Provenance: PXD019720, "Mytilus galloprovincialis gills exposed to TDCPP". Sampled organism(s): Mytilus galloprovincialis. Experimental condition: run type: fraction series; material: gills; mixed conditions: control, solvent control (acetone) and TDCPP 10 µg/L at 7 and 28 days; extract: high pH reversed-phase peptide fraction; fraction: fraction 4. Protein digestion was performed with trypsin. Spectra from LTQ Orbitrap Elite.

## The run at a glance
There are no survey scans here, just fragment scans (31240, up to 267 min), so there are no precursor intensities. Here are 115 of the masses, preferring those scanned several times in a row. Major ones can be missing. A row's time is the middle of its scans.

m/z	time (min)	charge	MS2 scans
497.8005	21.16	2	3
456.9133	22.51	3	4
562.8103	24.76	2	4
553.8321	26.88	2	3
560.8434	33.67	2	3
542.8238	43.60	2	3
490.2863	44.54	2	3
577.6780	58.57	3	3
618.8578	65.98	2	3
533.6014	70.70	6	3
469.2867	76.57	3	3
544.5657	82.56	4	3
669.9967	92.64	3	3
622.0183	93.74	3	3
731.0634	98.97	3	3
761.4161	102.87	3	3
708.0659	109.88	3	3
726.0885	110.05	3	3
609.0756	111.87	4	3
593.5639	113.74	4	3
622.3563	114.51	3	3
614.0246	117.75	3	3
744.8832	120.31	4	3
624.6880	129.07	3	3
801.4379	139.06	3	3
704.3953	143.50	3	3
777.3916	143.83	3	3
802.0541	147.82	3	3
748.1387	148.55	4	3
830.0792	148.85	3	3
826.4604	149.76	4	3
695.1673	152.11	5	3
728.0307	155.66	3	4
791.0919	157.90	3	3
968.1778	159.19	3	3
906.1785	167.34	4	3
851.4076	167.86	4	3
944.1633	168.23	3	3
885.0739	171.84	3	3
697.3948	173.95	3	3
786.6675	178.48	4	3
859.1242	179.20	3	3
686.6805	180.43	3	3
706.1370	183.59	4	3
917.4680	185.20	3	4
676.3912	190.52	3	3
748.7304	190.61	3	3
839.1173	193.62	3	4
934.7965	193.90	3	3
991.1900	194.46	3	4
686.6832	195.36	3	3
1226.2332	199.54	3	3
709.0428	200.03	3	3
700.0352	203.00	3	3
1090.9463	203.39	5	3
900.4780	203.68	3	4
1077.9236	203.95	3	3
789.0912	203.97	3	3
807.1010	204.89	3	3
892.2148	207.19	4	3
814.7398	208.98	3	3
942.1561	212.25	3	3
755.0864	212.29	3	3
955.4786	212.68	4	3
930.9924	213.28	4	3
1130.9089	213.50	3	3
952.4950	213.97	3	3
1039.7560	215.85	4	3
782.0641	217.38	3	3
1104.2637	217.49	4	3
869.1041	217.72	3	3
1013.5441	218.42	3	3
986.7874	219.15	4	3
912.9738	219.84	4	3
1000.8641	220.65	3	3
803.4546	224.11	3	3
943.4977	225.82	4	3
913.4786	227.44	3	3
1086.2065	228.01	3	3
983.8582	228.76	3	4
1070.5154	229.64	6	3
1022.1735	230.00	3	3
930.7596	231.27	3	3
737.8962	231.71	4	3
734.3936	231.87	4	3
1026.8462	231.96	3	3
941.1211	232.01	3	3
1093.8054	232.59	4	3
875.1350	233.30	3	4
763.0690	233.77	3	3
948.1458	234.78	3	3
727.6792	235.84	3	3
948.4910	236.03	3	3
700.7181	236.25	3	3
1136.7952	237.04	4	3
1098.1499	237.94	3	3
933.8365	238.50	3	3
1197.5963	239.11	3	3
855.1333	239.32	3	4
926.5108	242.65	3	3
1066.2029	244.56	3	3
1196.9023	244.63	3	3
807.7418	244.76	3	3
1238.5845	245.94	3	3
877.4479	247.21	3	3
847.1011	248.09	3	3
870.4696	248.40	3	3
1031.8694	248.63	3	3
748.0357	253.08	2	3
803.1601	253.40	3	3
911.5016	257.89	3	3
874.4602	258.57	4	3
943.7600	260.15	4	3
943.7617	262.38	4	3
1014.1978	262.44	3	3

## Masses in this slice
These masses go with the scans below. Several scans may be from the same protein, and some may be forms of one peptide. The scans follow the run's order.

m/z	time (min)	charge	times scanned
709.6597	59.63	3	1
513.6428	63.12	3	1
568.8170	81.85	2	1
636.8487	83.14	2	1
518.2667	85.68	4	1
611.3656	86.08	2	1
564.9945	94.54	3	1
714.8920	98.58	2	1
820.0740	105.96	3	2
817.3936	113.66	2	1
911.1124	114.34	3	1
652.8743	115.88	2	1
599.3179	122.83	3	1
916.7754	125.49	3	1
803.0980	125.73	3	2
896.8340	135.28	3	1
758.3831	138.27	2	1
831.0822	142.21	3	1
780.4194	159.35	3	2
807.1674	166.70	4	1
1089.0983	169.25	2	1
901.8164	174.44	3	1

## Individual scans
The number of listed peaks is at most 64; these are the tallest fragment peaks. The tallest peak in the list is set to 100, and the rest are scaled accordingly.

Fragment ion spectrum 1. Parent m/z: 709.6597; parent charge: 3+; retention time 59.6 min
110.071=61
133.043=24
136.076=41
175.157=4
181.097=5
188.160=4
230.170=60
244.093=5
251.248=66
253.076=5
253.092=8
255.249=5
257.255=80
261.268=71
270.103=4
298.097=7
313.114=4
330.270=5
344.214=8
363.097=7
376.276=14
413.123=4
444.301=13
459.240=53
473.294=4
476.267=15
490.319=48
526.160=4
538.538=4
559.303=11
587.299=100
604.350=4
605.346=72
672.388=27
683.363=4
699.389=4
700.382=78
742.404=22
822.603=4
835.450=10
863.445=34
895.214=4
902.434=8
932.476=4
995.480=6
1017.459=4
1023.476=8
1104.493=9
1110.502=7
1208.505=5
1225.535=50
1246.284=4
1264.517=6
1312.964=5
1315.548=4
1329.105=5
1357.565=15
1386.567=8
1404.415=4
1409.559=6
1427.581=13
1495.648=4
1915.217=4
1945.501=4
Ions assigned: imm(H) 110.071, imm(C(cam)) 133.043, imm(Y) 136.076, intact tag 230.170, DQ internal 244.093, HD internal 253.092, C[Carbamidomethyl]H-CO internal 270.103, C[Carbamidomethyl]H internal 298.097, b1 344.214, C[Carbamidomethyl]SD internal 363.097, y1 376.276, DC[Carbamidomethyl]H internal 413.123, b2 459.240, y2-NH3 473.294, y2 490.319, YC[Carbamidomethyl]SD internal 526.160, a3 559.303, b3 587.299, y3 605.346, a4 672.388, b4 700.382, y4 742.404, a5 835.450, b5 863.445, y5 902.434, a6 995.480, y6 1017.459, b6 1023.476, y7 1104.493, b7 1110.502, b8-NH3 1208.505, b8 1225.535, y8 1264.517, y9 1427.581
Possible identities:
* [TMT6plex]-NDQIYC[Carbamidomethyl]SDC[Carbamidomethyl]HDNK[TMT6plex] (99%)

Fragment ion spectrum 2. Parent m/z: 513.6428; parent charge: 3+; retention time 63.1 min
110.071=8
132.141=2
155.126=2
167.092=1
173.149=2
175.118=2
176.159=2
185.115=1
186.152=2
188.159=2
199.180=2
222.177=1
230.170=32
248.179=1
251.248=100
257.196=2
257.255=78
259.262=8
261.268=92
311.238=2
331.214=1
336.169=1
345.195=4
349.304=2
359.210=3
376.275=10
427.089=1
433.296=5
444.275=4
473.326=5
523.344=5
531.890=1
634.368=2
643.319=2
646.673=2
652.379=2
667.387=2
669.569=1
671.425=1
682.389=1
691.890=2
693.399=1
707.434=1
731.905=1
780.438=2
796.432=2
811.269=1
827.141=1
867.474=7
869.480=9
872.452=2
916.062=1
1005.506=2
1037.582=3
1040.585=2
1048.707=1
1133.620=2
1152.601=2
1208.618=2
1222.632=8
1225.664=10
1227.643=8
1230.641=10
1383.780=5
Ions assigned: intact tag 230.170, b1 345.195, y1 376.275, b4++ 444.275, y2 523.344, y3-H2O 634.368, y3 652.379, y4 780.438
Possible identities:
* [TMT6plex]-DGK[TMT6plex]QEFK[TMT6plex] (90%)

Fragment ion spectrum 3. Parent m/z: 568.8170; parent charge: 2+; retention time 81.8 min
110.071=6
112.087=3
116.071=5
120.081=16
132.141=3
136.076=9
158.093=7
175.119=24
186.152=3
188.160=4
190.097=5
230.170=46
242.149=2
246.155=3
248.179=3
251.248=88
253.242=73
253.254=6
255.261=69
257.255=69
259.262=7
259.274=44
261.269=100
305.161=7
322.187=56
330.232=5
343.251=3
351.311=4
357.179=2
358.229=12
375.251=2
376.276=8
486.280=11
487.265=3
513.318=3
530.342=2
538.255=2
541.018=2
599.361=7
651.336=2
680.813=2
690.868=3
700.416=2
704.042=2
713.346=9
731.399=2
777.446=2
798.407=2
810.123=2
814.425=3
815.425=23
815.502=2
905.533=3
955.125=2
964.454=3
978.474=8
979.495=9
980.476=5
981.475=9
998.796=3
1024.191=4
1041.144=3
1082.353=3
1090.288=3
Ions assigned: imm(R-NH3) 112.087, imm(F) 120.081, y1-NH3 158.093, y1 175.119, intact tag 230.170, y2-NH3 305.161, y2 322.187, a1 330.232, b1 358.229, b2 486.280, y4 538.255, b3 599.361, y5 651.336, b4 700.416, b5-NH3 798.407, b5 815.425
Possible identities:
* [TMT6plex]-QQLTDFR (98%)

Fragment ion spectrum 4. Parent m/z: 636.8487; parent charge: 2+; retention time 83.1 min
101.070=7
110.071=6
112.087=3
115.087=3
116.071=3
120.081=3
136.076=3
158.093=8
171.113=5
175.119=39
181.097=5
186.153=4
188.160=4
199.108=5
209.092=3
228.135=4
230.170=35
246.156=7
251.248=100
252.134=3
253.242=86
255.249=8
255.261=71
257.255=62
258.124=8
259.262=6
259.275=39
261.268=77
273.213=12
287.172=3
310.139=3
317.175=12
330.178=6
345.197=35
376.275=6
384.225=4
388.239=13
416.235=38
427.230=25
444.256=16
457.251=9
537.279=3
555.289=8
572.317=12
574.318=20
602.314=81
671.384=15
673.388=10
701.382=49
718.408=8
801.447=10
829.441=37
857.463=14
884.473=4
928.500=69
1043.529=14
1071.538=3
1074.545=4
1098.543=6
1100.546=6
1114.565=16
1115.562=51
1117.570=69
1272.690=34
Ions assigned: imm(Q) 101.070, imm(R-NH3) 112.087, y1-NH3 158.093, y1 175.119, intact tag 230.170, y2 246.156, y3-NH3 330.178, b1 345.197, a2 388.239, b2 416.235, y4-NH3 427.230, y4 444.256, y5-NH3 555.289, y5 572.317, a3 574.318, b3 602.314, y6 671.384, a4 673.388, b4 701.382, a5 801.447, b5 829.441, y7 857.463, y8 928.500, parent 1272.690
Possible identities:
* [TMT6plex]-DAWVQPTAR (99%)

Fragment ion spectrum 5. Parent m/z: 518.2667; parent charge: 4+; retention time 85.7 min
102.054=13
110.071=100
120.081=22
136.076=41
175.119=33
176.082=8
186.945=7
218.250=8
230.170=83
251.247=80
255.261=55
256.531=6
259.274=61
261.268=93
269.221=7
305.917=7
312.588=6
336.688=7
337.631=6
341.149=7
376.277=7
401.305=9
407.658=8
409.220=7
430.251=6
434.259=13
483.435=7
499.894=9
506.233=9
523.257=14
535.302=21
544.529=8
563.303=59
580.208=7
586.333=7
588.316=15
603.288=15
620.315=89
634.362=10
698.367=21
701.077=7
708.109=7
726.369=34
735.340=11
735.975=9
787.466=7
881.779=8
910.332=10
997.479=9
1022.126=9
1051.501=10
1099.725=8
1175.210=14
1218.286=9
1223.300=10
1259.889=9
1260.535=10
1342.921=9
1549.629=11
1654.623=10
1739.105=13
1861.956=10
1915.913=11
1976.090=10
Ions assigned: imm(E) 102.054, imm(H) 110.071, imm(F) 120.081, imm(Y) 136.076, y1 175.119, intact tag 230.170, y3 409.220, b2 434.259, y4-NH3 506.233, y4 523.257, a3 535.302, b3 563.303, K[TMT6plex]DD internal 588.316, y5-NH3 603.288, y5 620.315, a4 698.367, b4 726.369, y6 735.340
Possible identities:
* [TMT6plex]-FGEYHK[TMT6plex]DDPNSFR (99%)

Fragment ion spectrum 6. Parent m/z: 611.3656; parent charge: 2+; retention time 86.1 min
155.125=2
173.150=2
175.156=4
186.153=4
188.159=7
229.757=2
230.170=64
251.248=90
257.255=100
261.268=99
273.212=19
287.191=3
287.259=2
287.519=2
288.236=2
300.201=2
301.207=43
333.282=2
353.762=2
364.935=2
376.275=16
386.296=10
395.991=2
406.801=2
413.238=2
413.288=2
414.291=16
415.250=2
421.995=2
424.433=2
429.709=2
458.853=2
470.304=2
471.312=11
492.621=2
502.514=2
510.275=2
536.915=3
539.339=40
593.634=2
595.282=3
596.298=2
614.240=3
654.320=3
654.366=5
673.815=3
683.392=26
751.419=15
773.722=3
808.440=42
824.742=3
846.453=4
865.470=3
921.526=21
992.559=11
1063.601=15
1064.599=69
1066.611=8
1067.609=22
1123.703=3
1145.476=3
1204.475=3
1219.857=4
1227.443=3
Ions assigned: intact tag 230.170, a1 273.212, b1 301.207, y1 376.275, a2 386.296, b2 414.291, b3 471.312, y2 539.339, y3 654.366, b5 683.392, y4 751.419, y5 808.440, b6 846.453, y6 921.526
Possible identities:
* [TMT6plex]-AIGPDYK[TMT6plex] (99%)

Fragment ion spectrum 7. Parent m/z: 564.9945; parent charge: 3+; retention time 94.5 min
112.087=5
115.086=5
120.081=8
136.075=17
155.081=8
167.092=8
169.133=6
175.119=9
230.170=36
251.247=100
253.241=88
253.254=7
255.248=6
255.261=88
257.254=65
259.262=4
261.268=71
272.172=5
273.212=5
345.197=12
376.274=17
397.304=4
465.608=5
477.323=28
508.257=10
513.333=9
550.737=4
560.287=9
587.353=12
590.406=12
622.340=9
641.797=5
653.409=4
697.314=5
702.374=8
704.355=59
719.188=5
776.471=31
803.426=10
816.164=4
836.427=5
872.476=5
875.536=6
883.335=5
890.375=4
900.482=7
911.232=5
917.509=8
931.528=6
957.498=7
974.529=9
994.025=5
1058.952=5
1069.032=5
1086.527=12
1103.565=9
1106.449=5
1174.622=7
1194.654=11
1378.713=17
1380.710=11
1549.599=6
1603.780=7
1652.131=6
Ions assigned: imm(R-NH3) 112.087, imm(Y) 136.075, intact tag 230.170, b1 345.197, y1 376.274, y2 477.323, b2 508.257, y3 590.406, b4-NH3 704.355, y5 776.471, y6 875.536, b6-NH3 900.482, b6 917.509, b7-NH3 957.498, b7 974.529, b8-NH3 1086.527, b8 1103.565
Possible identities:
* [TMT6plex]-DYRGPVGELTK[TMT6plex] (99%)

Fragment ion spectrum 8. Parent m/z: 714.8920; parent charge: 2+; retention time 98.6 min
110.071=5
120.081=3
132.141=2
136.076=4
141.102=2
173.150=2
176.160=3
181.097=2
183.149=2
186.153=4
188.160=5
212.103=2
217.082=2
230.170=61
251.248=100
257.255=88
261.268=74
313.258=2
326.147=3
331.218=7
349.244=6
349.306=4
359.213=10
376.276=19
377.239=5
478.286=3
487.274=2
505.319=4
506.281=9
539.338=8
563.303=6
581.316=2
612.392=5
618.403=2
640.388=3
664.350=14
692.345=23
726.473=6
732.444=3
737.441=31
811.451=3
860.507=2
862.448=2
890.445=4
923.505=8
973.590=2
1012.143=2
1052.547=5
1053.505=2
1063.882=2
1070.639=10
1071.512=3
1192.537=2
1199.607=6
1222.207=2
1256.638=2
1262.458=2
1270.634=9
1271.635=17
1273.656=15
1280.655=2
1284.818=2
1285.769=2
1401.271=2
Ions assigned: imm(F) 120.081, imm(Y) 136.076, intact tag 230.170, a1 349.244, y1 376.276, b1 377.239, a2 478.286, b2 506.281, y2 539.338, b3 563.303, y3 640.388, a4 664.350, b4 692.345, y4 737.441, a6 862.448, b6 890.445, y6 923.505, y7 1052.547, b7 1053.505
Possible identities:
* [TMT6plex]-FEGEPTYK[TMT6plex] (99%)

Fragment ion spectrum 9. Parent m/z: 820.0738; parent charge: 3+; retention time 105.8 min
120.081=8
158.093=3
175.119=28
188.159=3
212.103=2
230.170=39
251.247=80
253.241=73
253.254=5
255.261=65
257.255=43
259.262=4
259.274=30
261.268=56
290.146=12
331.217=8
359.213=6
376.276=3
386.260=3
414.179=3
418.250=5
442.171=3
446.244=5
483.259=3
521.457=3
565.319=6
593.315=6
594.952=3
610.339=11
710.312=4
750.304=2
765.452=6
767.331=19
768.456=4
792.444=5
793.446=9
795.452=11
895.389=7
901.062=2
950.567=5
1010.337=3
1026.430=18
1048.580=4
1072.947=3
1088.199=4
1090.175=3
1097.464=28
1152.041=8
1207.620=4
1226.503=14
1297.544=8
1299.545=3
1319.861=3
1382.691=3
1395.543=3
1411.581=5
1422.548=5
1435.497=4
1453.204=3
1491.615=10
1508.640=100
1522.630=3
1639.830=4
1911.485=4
Ions assigned: imm(F) 120.081, y1-NH3 158.093, y1 175.119, intact tag 230.170, y2 290.146, a1 331.217, b1 359.213, a2 418.250, b2 446.244, a3 565.319, b3 593.315, y6 710.312, y7-NH3 750.304, y7 767.331, y8 895.389, b4 950.567, y9 1026.430, y10 1097.464, y11 1226.503, y12 1297.544, y13 1411.581, y14-NH3 1491.615, y14 1508.640
Possible identities:
* [TMT6plex]-ESFK[TMT6plex]PNAEAMQGGSFEDR (99%)

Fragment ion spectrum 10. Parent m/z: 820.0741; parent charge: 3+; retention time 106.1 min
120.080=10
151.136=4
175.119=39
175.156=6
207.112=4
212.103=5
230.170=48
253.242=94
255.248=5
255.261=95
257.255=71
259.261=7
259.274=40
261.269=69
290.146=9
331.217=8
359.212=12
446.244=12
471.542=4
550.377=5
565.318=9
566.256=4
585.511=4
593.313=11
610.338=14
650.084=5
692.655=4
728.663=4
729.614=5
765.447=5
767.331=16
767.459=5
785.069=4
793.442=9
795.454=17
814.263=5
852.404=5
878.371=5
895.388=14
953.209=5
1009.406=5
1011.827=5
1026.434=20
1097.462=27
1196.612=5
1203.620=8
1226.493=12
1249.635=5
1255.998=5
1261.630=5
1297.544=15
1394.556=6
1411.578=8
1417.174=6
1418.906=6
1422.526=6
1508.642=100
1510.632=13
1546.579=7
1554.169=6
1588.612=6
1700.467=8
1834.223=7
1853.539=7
Same precursor as scan 9 and at about the same time. The peaks in common include scan 9's y2, y7, y8, y9, y10, y12, y13 and y14.
Ions assigned: imm(F) 120.080, y1 175.119, intact tag 230.170, y2 290.146, a1 331.217, b1 359.212, b2 446.244, a3 565.318, y4 566.256, b3 593.313, y7 767.331, y8 895.388, y9-NH3 1009.406, y9 1026.434, y10 1097.462, y12 1297.544, y13-NH3 1394.556, y13 1411.578, y14 1508.642
Possible identities:
* [TMT6plex]-ESFK[TMT6plex]PNAEAMQGGSFEDR (99%)

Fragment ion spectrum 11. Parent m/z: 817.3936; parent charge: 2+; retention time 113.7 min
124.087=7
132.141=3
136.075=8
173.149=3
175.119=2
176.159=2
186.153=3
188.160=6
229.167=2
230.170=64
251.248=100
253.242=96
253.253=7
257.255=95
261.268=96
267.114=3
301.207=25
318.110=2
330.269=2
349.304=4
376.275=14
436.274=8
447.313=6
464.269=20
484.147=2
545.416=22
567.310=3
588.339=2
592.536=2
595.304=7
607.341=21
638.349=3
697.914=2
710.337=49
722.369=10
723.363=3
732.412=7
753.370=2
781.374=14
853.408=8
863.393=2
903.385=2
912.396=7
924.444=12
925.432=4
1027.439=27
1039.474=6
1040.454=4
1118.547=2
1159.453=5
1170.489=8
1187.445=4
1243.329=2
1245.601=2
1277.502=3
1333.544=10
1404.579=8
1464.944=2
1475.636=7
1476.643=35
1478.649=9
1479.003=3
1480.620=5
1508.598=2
Ions assigned: imm(Y) 136.075, intact tag 230.170, b1 301.207, MDA internal 318.110, y1 376.275, a2 436.274, y2 447.313, b2 464.269, a3 567.310, b3 595.304, y3 607.341, b4 710.337, y4 722.369, b5 781.374, y5 853.408, y6 924.444, b7 1027.439, y7 1039.474
Possible identities:
* [TMT6plex]-AYMDAMDC[Carbamidomethyl]AK[TMT6plex] (99%)

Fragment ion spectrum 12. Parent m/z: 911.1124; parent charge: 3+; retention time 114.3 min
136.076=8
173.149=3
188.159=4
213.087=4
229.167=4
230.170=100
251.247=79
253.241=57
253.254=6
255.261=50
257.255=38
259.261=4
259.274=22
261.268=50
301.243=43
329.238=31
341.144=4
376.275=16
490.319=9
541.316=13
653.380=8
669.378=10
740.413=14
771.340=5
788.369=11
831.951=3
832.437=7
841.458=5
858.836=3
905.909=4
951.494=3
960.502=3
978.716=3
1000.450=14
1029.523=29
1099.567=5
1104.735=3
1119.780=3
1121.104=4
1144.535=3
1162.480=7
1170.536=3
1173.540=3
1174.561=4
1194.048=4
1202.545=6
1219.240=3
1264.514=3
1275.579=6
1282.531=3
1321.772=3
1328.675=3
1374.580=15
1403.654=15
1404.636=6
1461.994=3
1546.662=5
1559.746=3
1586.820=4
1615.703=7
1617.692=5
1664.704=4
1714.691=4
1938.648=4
Ions assigned: imm(Y) 136.076, intact tag 230.170, a1 301.243, b1 329.238, PDQ internal 341.144, y1 376.275, y2 490.319, b3 541.316, y3 653.380, b4 669.378, y4 740.413, PDQYQR internal 788.369, b5 832.437, y5 841.458, b6 960.502, y7 1029.523, b7-NH3 1099.567, y8 1144.535, y9 1275.579, b9 1328.675, y11 1403.654
Possible identities:
* [TMT6plex]-VPDQYQRPDGAMDGMTSYNK[TMT6plex] (99%)

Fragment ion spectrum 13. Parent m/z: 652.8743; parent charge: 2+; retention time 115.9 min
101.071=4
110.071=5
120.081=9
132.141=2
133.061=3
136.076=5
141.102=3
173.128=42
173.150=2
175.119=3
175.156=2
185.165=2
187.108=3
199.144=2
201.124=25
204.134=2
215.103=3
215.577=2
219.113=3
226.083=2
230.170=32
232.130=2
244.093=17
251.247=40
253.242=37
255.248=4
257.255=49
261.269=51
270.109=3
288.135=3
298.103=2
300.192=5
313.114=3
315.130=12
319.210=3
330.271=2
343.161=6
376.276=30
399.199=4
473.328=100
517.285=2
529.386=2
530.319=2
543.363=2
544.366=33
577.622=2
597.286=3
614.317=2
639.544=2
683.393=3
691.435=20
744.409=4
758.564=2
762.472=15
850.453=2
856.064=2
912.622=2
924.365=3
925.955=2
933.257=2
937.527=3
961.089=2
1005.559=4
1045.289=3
Ions assigned: imm(Q) 101.071, imm(F) 120.081, a2 173.128, VD-CO internal 187.108, b2 201.124, VD internal 215.103, AF internal 219.113, intact tag 230.170, DQ internal 244.093, b3 300.192, DQA internal 315.130, VDQ internal 343.161, y1 376.276, y2 473.328, y3 544.366, b6-NH3 597.286, b6 614.317, y4 691.435, y5 762.472, y7 1005.559
Possible identities:
* SLVDQAFAPK[TMT6plex] (99%)

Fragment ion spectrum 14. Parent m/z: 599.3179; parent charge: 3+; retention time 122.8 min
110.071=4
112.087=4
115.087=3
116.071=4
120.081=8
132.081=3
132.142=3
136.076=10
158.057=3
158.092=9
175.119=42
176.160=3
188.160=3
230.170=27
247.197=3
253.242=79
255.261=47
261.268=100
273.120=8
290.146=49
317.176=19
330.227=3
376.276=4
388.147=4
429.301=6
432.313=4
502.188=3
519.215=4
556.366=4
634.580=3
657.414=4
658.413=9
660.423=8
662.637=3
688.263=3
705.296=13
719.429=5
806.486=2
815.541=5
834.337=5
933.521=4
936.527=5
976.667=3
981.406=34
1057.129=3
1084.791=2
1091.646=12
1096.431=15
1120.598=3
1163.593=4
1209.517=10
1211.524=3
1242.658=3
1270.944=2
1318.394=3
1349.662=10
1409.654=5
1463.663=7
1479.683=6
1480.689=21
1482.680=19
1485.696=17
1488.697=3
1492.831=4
Ions assigned: imm(R-NH3) 112.087, imm(F) 120.081, y1-NH3 158.092, y1 175.119, intact tag 230.170, y2-NH3 273.120, y2 290.146, y3-NH3 388.147, y4-NH3 502.188, y4 519.215, y5-NH3 688.263, y5 705.296, b3 815.541, y6 834.337, y7 981.406, b5 1091.646, y8 1096.431, y9 1209.517
Possible identities:
* [TMT6plex]-K[TMT6plex]LDFEWNDDR (99%)

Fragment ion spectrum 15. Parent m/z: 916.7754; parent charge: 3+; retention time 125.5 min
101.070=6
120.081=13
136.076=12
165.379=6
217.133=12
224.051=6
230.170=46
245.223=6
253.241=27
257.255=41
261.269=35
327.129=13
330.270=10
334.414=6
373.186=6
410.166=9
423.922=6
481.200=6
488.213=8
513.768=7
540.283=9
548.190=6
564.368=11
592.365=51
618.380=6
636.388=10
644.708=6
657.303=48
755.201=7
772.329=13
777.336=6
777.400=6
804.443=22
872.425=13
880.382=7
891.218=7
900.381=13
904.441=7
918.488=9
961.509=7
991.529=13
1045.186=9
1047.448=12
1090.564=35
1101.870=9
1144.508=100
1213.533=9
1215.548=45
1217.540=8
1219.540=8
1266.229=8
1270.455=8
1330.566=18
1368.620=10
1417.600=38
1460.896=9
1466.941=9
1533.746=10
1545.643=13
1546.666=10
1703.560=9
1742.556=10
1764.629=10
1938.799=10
Ions assigned: imm(Q) 101.070, imm(F) 120.081, imm(Y) 136.076, intact tag 230.170, PDN internal 327.129, PFQ internal 373.186, PFQD internal 488.213, a3 564.368, b3 592.365, y5 657.303, y6 772.329, b5 804.443, y7 900.381, b6 918.488, y8 1047.448, b8 1090.564, y9 1144.508, y10 1215.548, y11 1330.566, y12 1417.600, b12 1533.746, y13 1545.643
Possible identities:
* SFK[TMT6plex]PDNTALQSDAPFQDSTMYR (99%)

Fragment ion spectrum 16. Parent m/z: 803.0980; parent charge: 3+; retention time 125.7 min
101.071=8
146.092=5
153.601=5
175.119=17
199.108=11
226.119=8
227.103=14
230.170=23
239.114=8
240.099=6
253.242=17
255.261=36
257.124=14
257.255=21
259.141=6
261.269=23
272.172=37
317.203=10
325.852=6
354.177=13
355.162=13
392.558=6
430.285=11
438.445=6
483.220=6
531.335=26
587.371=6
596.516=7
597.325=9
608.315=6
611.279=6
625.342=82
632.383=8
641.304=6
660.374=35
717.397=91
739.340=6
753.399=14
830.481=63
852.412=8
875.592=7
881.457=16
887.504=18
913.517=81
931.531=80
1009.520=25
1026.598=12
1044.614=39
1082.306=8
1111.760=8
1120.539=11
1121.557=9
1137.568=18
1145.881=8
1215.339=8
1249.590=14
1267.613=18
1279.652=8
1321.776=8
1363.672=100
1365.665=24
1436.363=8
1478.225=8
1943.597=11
Ions assigned: imm(Q) 101.071, y1 175.119, PE-CO internal 199.108, QP internal 226.119, PE internal 227.103, intact tag 230.170, QQ internal 257.124, y2 272.172, b1 317.203, QQP internal 354.177, PEQ internal 355.162, b2 430.285, PEQQ internal 483.220, b3 531.335, y5-NH3 608.315, PEQQQ internal 611.279, y5 625.342, a4 632.383, b4 660.374, b5 717.397, PEQQQQ internal 739.340, y6 753.399, b6 830.481, y7 881.457, b7-H2O 913.517, b7 931.531, y8 1009.520, b8-H2O 1026.598, b8 1044.614, y9-NH3 1120.539, y9 1137.568, y10-NH3 1249.590, y11 1363.672
Possible identities:
* [TMT6plex]-SLTEGLTLPEQQQQPQQPR (99%)

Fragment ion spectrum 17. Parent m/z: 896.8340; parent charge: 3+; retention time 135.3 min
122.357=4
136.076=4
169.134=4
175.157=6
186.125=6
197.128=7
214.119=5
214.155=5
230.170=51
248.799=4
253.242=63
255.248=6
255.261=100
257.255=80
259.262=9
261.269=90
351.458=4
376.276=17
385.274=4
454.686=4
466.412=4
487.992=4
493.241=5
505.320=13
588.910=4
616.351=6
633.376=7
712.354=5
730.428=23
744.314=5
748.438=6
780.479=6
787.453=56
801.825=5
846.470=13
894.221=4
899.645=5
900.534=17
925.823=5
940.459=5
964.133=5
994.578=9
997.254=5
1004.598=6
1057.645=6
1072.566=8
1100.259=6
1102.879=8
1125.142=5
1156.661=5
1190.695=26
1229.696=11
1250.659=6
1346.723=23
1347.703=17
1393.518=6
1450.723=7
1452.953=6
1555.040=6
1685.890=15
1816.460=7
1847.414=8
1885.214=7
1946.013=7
Ions assigned: imm(Y) 136.076, intact tag 230.170, y1 376.276, y2 505.320, y3-NH3 616.351, y3 633.376, y4 730.428, y5 787.453, y6 900.534, b6 1229.696, y10 1346.723, y13 1685.890
Possible identities:
* [Acetyl]-MDK[TMT6plex]K[TMT6plex]PELPEGYLGPQEK[TMT6plex] (99%)

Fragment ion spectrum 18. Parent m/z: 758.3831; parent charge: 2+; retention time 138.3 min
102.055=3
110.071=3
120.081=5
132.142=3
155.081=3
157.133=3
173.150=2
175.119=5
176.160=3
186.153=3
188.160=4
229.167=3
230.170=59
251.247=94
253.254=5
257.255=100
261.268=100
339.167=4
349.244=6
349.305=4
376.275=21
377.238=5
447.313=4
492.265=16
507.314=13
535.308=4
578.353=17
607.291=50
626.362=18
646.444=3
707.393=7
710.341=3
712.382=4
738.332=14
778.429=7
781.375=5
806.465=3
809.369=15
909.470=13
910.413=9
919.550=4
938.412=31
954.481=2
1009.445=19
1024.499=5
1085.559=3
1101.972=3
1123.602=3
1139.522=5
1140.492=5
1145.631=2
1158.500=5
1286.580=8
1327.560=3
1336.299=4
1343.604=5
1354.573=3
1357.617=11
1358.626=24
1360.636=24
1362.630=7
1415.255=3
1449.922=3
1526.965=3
Ions assigned: imm(E) 102.055, imm(F) 120.081, intact tag 230.170, a1 349.244, y1 376.275, b1 377.238, b2 492.265, y2 507.314, y3 578.353, b3 607.291, y4 707.393, a4 710.341, b4 738.332, y5 778.429, a5 781.375, b5 809.369, y6 909.470, a6 910.413, b6 938.412, b7 1009.445, y7 1024.499, y8 1139.522, b8 1140.492
Possible identities:
* [TMT6plex]-FDDMAEAMK[TMT6plex] (99%)

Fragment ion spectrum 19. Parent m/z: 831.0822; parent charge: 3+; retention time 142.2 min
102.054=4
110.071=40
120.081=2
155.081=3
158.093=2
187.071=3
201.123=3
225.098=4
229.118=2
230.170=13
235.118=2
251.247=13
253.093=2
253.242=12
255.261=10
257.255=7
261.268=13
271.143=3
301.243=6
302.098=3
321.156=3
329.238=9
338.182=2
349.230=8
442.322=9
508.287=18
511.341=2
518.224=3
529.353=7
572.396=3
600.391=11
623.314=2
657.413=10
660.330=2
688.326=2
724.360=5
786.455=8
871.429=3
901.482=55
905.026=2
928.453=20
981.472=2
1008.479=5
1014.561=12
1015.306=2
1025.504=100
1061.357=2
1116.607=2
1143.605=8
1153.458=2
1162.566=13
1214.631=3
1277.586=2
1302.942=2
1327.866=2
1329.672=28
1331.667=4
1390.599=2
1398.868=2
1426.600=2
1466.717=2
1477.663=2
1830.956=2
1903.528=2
Ions assigned: imm(E) 102.054, imm(H) 110.071, imm(F) 120.081, PG internal 155.081, y1-NH3 158.093, GE internal 187.071, LS internal 201.123, DH-CO internal 225.098, DL internal 229.118, intact tag 230.170, HP internal 235.118, DH internal 253.093, a1 301.243, GED internal 302.098, y2-NH3 321.156, b1 329.238, y2 338.182, b2 442.322, y4 508.287, b3-H2O 511.341, PGFTD internal 518.224, b3 529.353, a4 572.396, b4 600.391, y5 623.314, b5 657.413, y6 724.360, b6 786.455, y7 871.429, b7 901.482, y8 928.453, y9-NH3 1008.479, b8 1014.561, y9 1025.504, b9 1143.605, y10 1162.566, y11 1277.586, b11 1329.672, b12 1466.717, y13 1477.663
Possible identities:
* [TMT6plex]-VLSAGEDLEADHPGFTDAVYR (99%)

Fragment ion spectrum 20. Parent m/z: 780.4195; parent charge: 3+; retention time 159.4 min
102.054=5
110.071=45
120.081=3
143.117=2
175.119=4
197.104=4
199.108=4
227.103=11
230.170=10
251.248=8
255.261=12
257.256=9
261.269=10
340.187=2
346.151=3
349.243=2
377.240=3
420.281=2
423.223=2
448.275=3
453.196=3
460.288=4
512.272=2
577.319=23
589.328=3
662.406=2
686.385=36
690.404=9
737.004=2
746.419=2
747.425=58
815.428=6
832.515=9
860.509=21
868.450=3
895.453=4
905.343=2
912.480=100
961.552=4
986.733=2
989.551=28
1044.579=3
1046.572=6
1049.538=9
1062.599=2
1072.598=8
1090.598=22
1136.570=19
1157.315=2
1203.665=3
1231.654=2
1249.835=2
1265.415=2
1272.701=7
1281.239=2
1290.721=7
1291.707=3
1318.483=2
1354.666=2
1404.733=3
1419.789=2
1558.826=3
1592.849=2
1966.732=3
Ions assigned: imm(E) 102.054, imm(H) 110.071, imm(F) 120.081, y1 175.119, PE-CO internal 199.108, PE internal 227.103, intact tag 230.170, PEI internal 340.187, a1 349.243, b1 377.240, a2 420.281, b2 448.275, PEPE internal 453.196, y4 460.288, PEITA internal 512.272, b3 577.319, y5 589.328, a4 662.406, y6 686.385, b4 690.404, b5 747.425, y7 815.428, a6 832.515, b6 860.509, y8-NH3 895.453, y8 912.480, a7 961.552, b7 989.551, y9 1049.538, a8 1062.599, b8-H2O 1072.598, b8 1090.598, y10 1136.570, y11-H2O 1231.654, b10-H2O 1272.701, b10 1290.721
Possible identities:
* [TMT6plex]-FAELGLETLSHPEPEITAR (99%)

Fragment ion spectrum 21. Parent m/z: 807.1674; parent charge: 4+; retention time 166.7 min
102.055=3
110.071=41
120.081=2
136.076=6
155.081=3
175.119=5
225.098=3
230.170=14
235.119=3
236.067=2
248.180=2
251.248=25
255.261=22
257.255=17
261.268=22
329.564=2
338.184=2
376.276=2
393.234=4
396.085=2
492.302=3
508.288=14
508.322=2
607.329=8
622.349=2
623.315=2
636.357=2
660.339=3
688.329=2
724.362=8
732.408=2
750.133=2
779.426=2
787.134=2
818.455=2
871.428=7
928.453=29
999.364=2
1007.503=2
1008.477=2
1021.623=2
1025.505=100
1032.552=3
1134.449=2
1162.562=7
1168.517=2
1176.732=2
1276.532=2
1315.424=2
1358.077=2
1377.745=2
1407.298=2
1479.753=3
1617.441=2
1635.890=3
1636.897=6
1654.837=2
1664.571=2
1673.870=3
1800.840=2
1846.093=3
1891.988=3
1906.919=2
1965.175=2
Compared with scan 19, the neutral mass is about 734.42 Da heavier. Recurring here: scan 19's y2, y4, y5, y6, y7, y8, y9 and y10. Shifted by that mass: scan 19's b2 to 1176.732 (b6 here), b7 to 1635.890 (b11 here).
Ions assigned: imm(E) 102.055, imm(H) 110.071, imm(F) 120.081, imm(Y) 136.076, PG internal 155.081, y1 175.119, intact tag 230.170, HP internal 235.119, y2 338.184, b1 393.234, b2 492.302, y4 508.288, b3 607.329, y5 623.315, y6 724.362, b11++ 818.455, y7 871.428, y8 928.453, y9-H2O 1007.503, y9-NH3 1008.477, y9 1025.505, b15++ 1032.552, y10 1162.562, b6 1176.732, b11 1635.890
Possible identities:
* [TMT6plex]-YVDK[TMT6plex]VLSAGEDLEADHPGFTDAVYR (99%)

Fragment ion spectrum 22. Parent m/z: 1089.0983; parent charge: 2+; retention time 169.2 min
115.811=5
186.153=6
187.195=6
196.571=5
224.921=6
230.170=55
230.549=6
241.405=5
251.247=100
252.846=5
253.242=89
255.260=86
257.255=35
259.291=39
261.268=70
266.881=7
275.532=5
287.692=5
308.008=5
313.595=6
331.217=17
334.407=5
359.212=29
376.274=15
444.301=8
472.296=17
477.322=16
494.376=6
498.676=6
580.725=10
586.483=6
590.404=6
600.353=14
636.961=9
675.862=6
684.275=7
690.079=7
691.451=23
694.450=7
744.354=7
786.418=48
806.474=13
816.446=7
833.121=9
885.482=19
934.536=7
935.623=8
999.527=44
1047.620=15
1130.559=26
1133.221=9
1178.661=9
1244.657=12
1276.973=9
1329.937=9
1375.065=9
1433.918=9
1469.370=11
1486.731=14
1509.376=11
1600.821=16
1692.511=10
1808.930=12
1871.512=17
Ions assigned: intact tag 230.170, a1 331.217, b1 359.212, y1 376.274, a2 444.301, b2 472.296, y2 477.322, y3 590.404, b3 600.353, y4 691.451, b5 786.418, y5 806.474, b6 885.482, y6 934.536, b7 999.527, y7 1047.620, b8 1130.559, y8 1178.661, b11 1486.731
Possible identities:
* [TMT6plex]-ELQGEVNMLQDTLTK[TMT6plex] (99%)

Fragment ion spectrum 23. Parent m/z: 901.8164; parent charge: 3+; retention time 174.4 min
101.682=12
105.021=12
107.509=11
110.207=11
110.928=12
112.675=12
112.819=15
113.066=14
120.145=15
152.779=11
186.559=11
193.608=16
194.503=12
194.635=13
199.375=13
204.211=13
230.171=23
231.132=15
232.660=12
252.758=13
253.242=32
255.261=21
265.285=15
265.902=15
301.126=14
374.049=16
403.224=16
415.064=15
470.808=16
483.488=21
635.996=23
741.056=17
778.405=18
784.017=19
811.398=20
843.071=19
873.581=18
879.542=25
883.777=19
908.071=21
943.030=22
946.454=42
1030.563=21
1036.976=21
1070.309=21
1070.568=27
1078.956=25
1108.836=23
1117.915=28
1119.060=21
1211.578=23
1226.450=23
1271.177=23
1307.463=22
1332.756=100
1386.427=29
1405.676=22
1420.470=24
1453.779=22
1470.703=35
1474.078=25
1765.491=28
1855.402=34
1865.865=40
Ions assigned: y3-NH3++ 193.608, intact tag 230.171, y3 403.224, y7 879.542, b6 946.454, y11 1332.756
Possible identities:
* [TMT6plex]-ELC[Carbamidomethyl]GQEPNITPQIDHLLILDR (60%)

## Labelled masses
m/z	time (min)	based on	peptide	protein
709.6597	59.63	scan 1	[TMT6plex]-NDQIYC[Carbamidomethyl]SDC[Carbamidomethyl]HDNK[TMT6plex]	Uncharacterized protein (A0A8B6FV73)
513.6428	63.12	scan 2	[TMT6plex]-DGK[TMT6plex]QEFK[TMT6plex]	Protein transport protein SEC23 (A0A8B6BZ28)
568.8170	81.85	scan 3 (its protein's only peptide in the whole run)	[TMT6plex]-QQLTDFR	Cilia- and flagella-associated protein 263 (A0A8B6G7C8) (rests on one peptide)
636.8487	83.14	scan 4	[TMT6plex]-DAWVQPTAR	Uncharacterized protein (A0A8B6H4Z9)
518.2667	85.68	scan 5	[TMT6plex]-FGEYHK[TMT6plex]DDPNSFR	Protein transport protein SEC23 (A0A8B6BZ28)
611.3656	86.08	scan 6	[TMT6plex]-AIGPDYK[TMT6plex]	Uncharacterized protein (A0A8B6FV73)
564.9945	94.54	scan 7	[TMT6plex]-DYRGPVGELTK[TMT6plex]	Uncharacterized protein (A0A8B6H4Z9)
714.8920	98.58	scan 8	[TMT6plex]-FEGEPTYK[TMT6plex]	Uncharacterized protein (A0A8B6H4Z9)
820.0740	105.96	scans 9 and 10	[TMT6plex]-ESFK[TMT6plex]PNAEAMQGGSFEDR	Uncharacterized protein (A0A8B6H4Z9)
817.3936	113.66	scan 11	[TMT6plex]-AYMDAMDC[Carbamidomethyl]AK[TMT6plex]	14-3-3 protein epsilon (A0A8B6CCD5)
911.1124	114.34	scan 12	[TMT6plex]-VPDQYQRPDGAMDGMTSYNK[TMT6plex]	Uncharacterized protein (A0A8B6H4Z9)
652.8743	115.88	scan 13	SLVDQAFAPK[TMT6plex]	Uncharacterized protein (A0A8B6FV73)
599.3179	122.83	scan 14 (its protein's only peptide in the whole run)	[TMT6plex]-K[TMT6plex]LDFEWNDDR	C-type lectin domain-containing protein (A0A8B6EW47) (rests on one peptide)
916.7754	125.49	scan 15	SFK[TMT6plex]PDNTALQSDAPFQDSTMYR	Uncharacterized protein (A0A8B6H4Z9)
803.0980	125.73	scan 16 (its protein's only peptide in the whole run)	[TMT6plex]-SLTEGLTLPEQQQQPQQPR	Protein TBATA (A0A8B6BVV3) (rests on one peptide)
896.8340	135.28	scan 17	[Acetyl]-MDK[TMT6plex]K[TMT6plex]PELPEGYLGPQEK[TMT6plex]	LKD-rich protein-1 (A0A0K0YB29)
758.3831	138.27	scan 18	[TMT6plex]-FDDMAEAMK[TMT6plex]	14-3-3 protein epsilon (A0A8B6CCD5)
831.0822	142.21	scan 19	[TMT6plex]-VLSAGEDLEADHPGFTDAVYR	phenylalanine 4-monooxygenase (A0A8B6G0G5)
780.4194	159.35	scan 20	[TMT6plex]-FAELGLETLSHPEPEITAR	LKD-rich protein-1 (A0A0K0YB29)
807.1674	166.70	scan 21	[TMT6plex]-YVDK[TMT6plex]VLSAGEDLEADHPGFTDAVYR	phenylalanine 4-monooxygenase (A0A8B6G0G5)
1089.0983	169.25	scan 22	[TMT6plex]-ELQGEVNMLQDTLTK[TMT6plex]	phenylalanine 4-monooxygenase (A0A8B6G0G5)
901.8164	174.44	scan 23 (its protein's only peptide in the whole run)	[TMT6plex]-ELC[Carbamidomethyl]GQEPNITPQIDHLLILDR (uncertain)	Vacuolar protein sorting-associated protein 33 (A0A8B6ER15), if the peptide is right (rests on one peptide)

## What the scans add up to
- Scans 1, 6 and 13: 3 peptides of Uncharacterized protein (MGAL_10B031643, A0A8B6FV73). These scans cover residues 347-353 and 375-397 of its 587 residues.
- Scans 2 and 5: 2 peptides of Protein transport protein SEC23 (MGAL_10B000911, A0A8B6BZ28). These scans cover residues 400-406 and 564-576 of its 783 residues.
- Scans 4, 7, 8, 9, 10, 12 and 15: 6 peptides of Uncharacterized protein (MGAL_10B021404, A0A8B6H4Z9). These scans cover residues 48-65, 84-103, 128-135, 154-162, 239-249 and 384-405 of its 449 residues.
- Scans 11 and 18: 2 peptides of 14-3-3 protein epsilon (MGAL_10B073787, A0A8B6CCD5). These scans cover residues 22-30 and 156-165 of its 248 residues.
- Scans 17 and 20: 2 peptides of LKD-rich protein-1 (A0A0K0YB29). These scans cover residues 1-36 of its 223 residues.
- Scans 19, 21 and 22: 3 peptides of phenylalanine 4-monooxygenase (MGAL_10B034355, A0A8B6G0G5). These scans cover residues 103-127 and 408-422 of its 428 residues.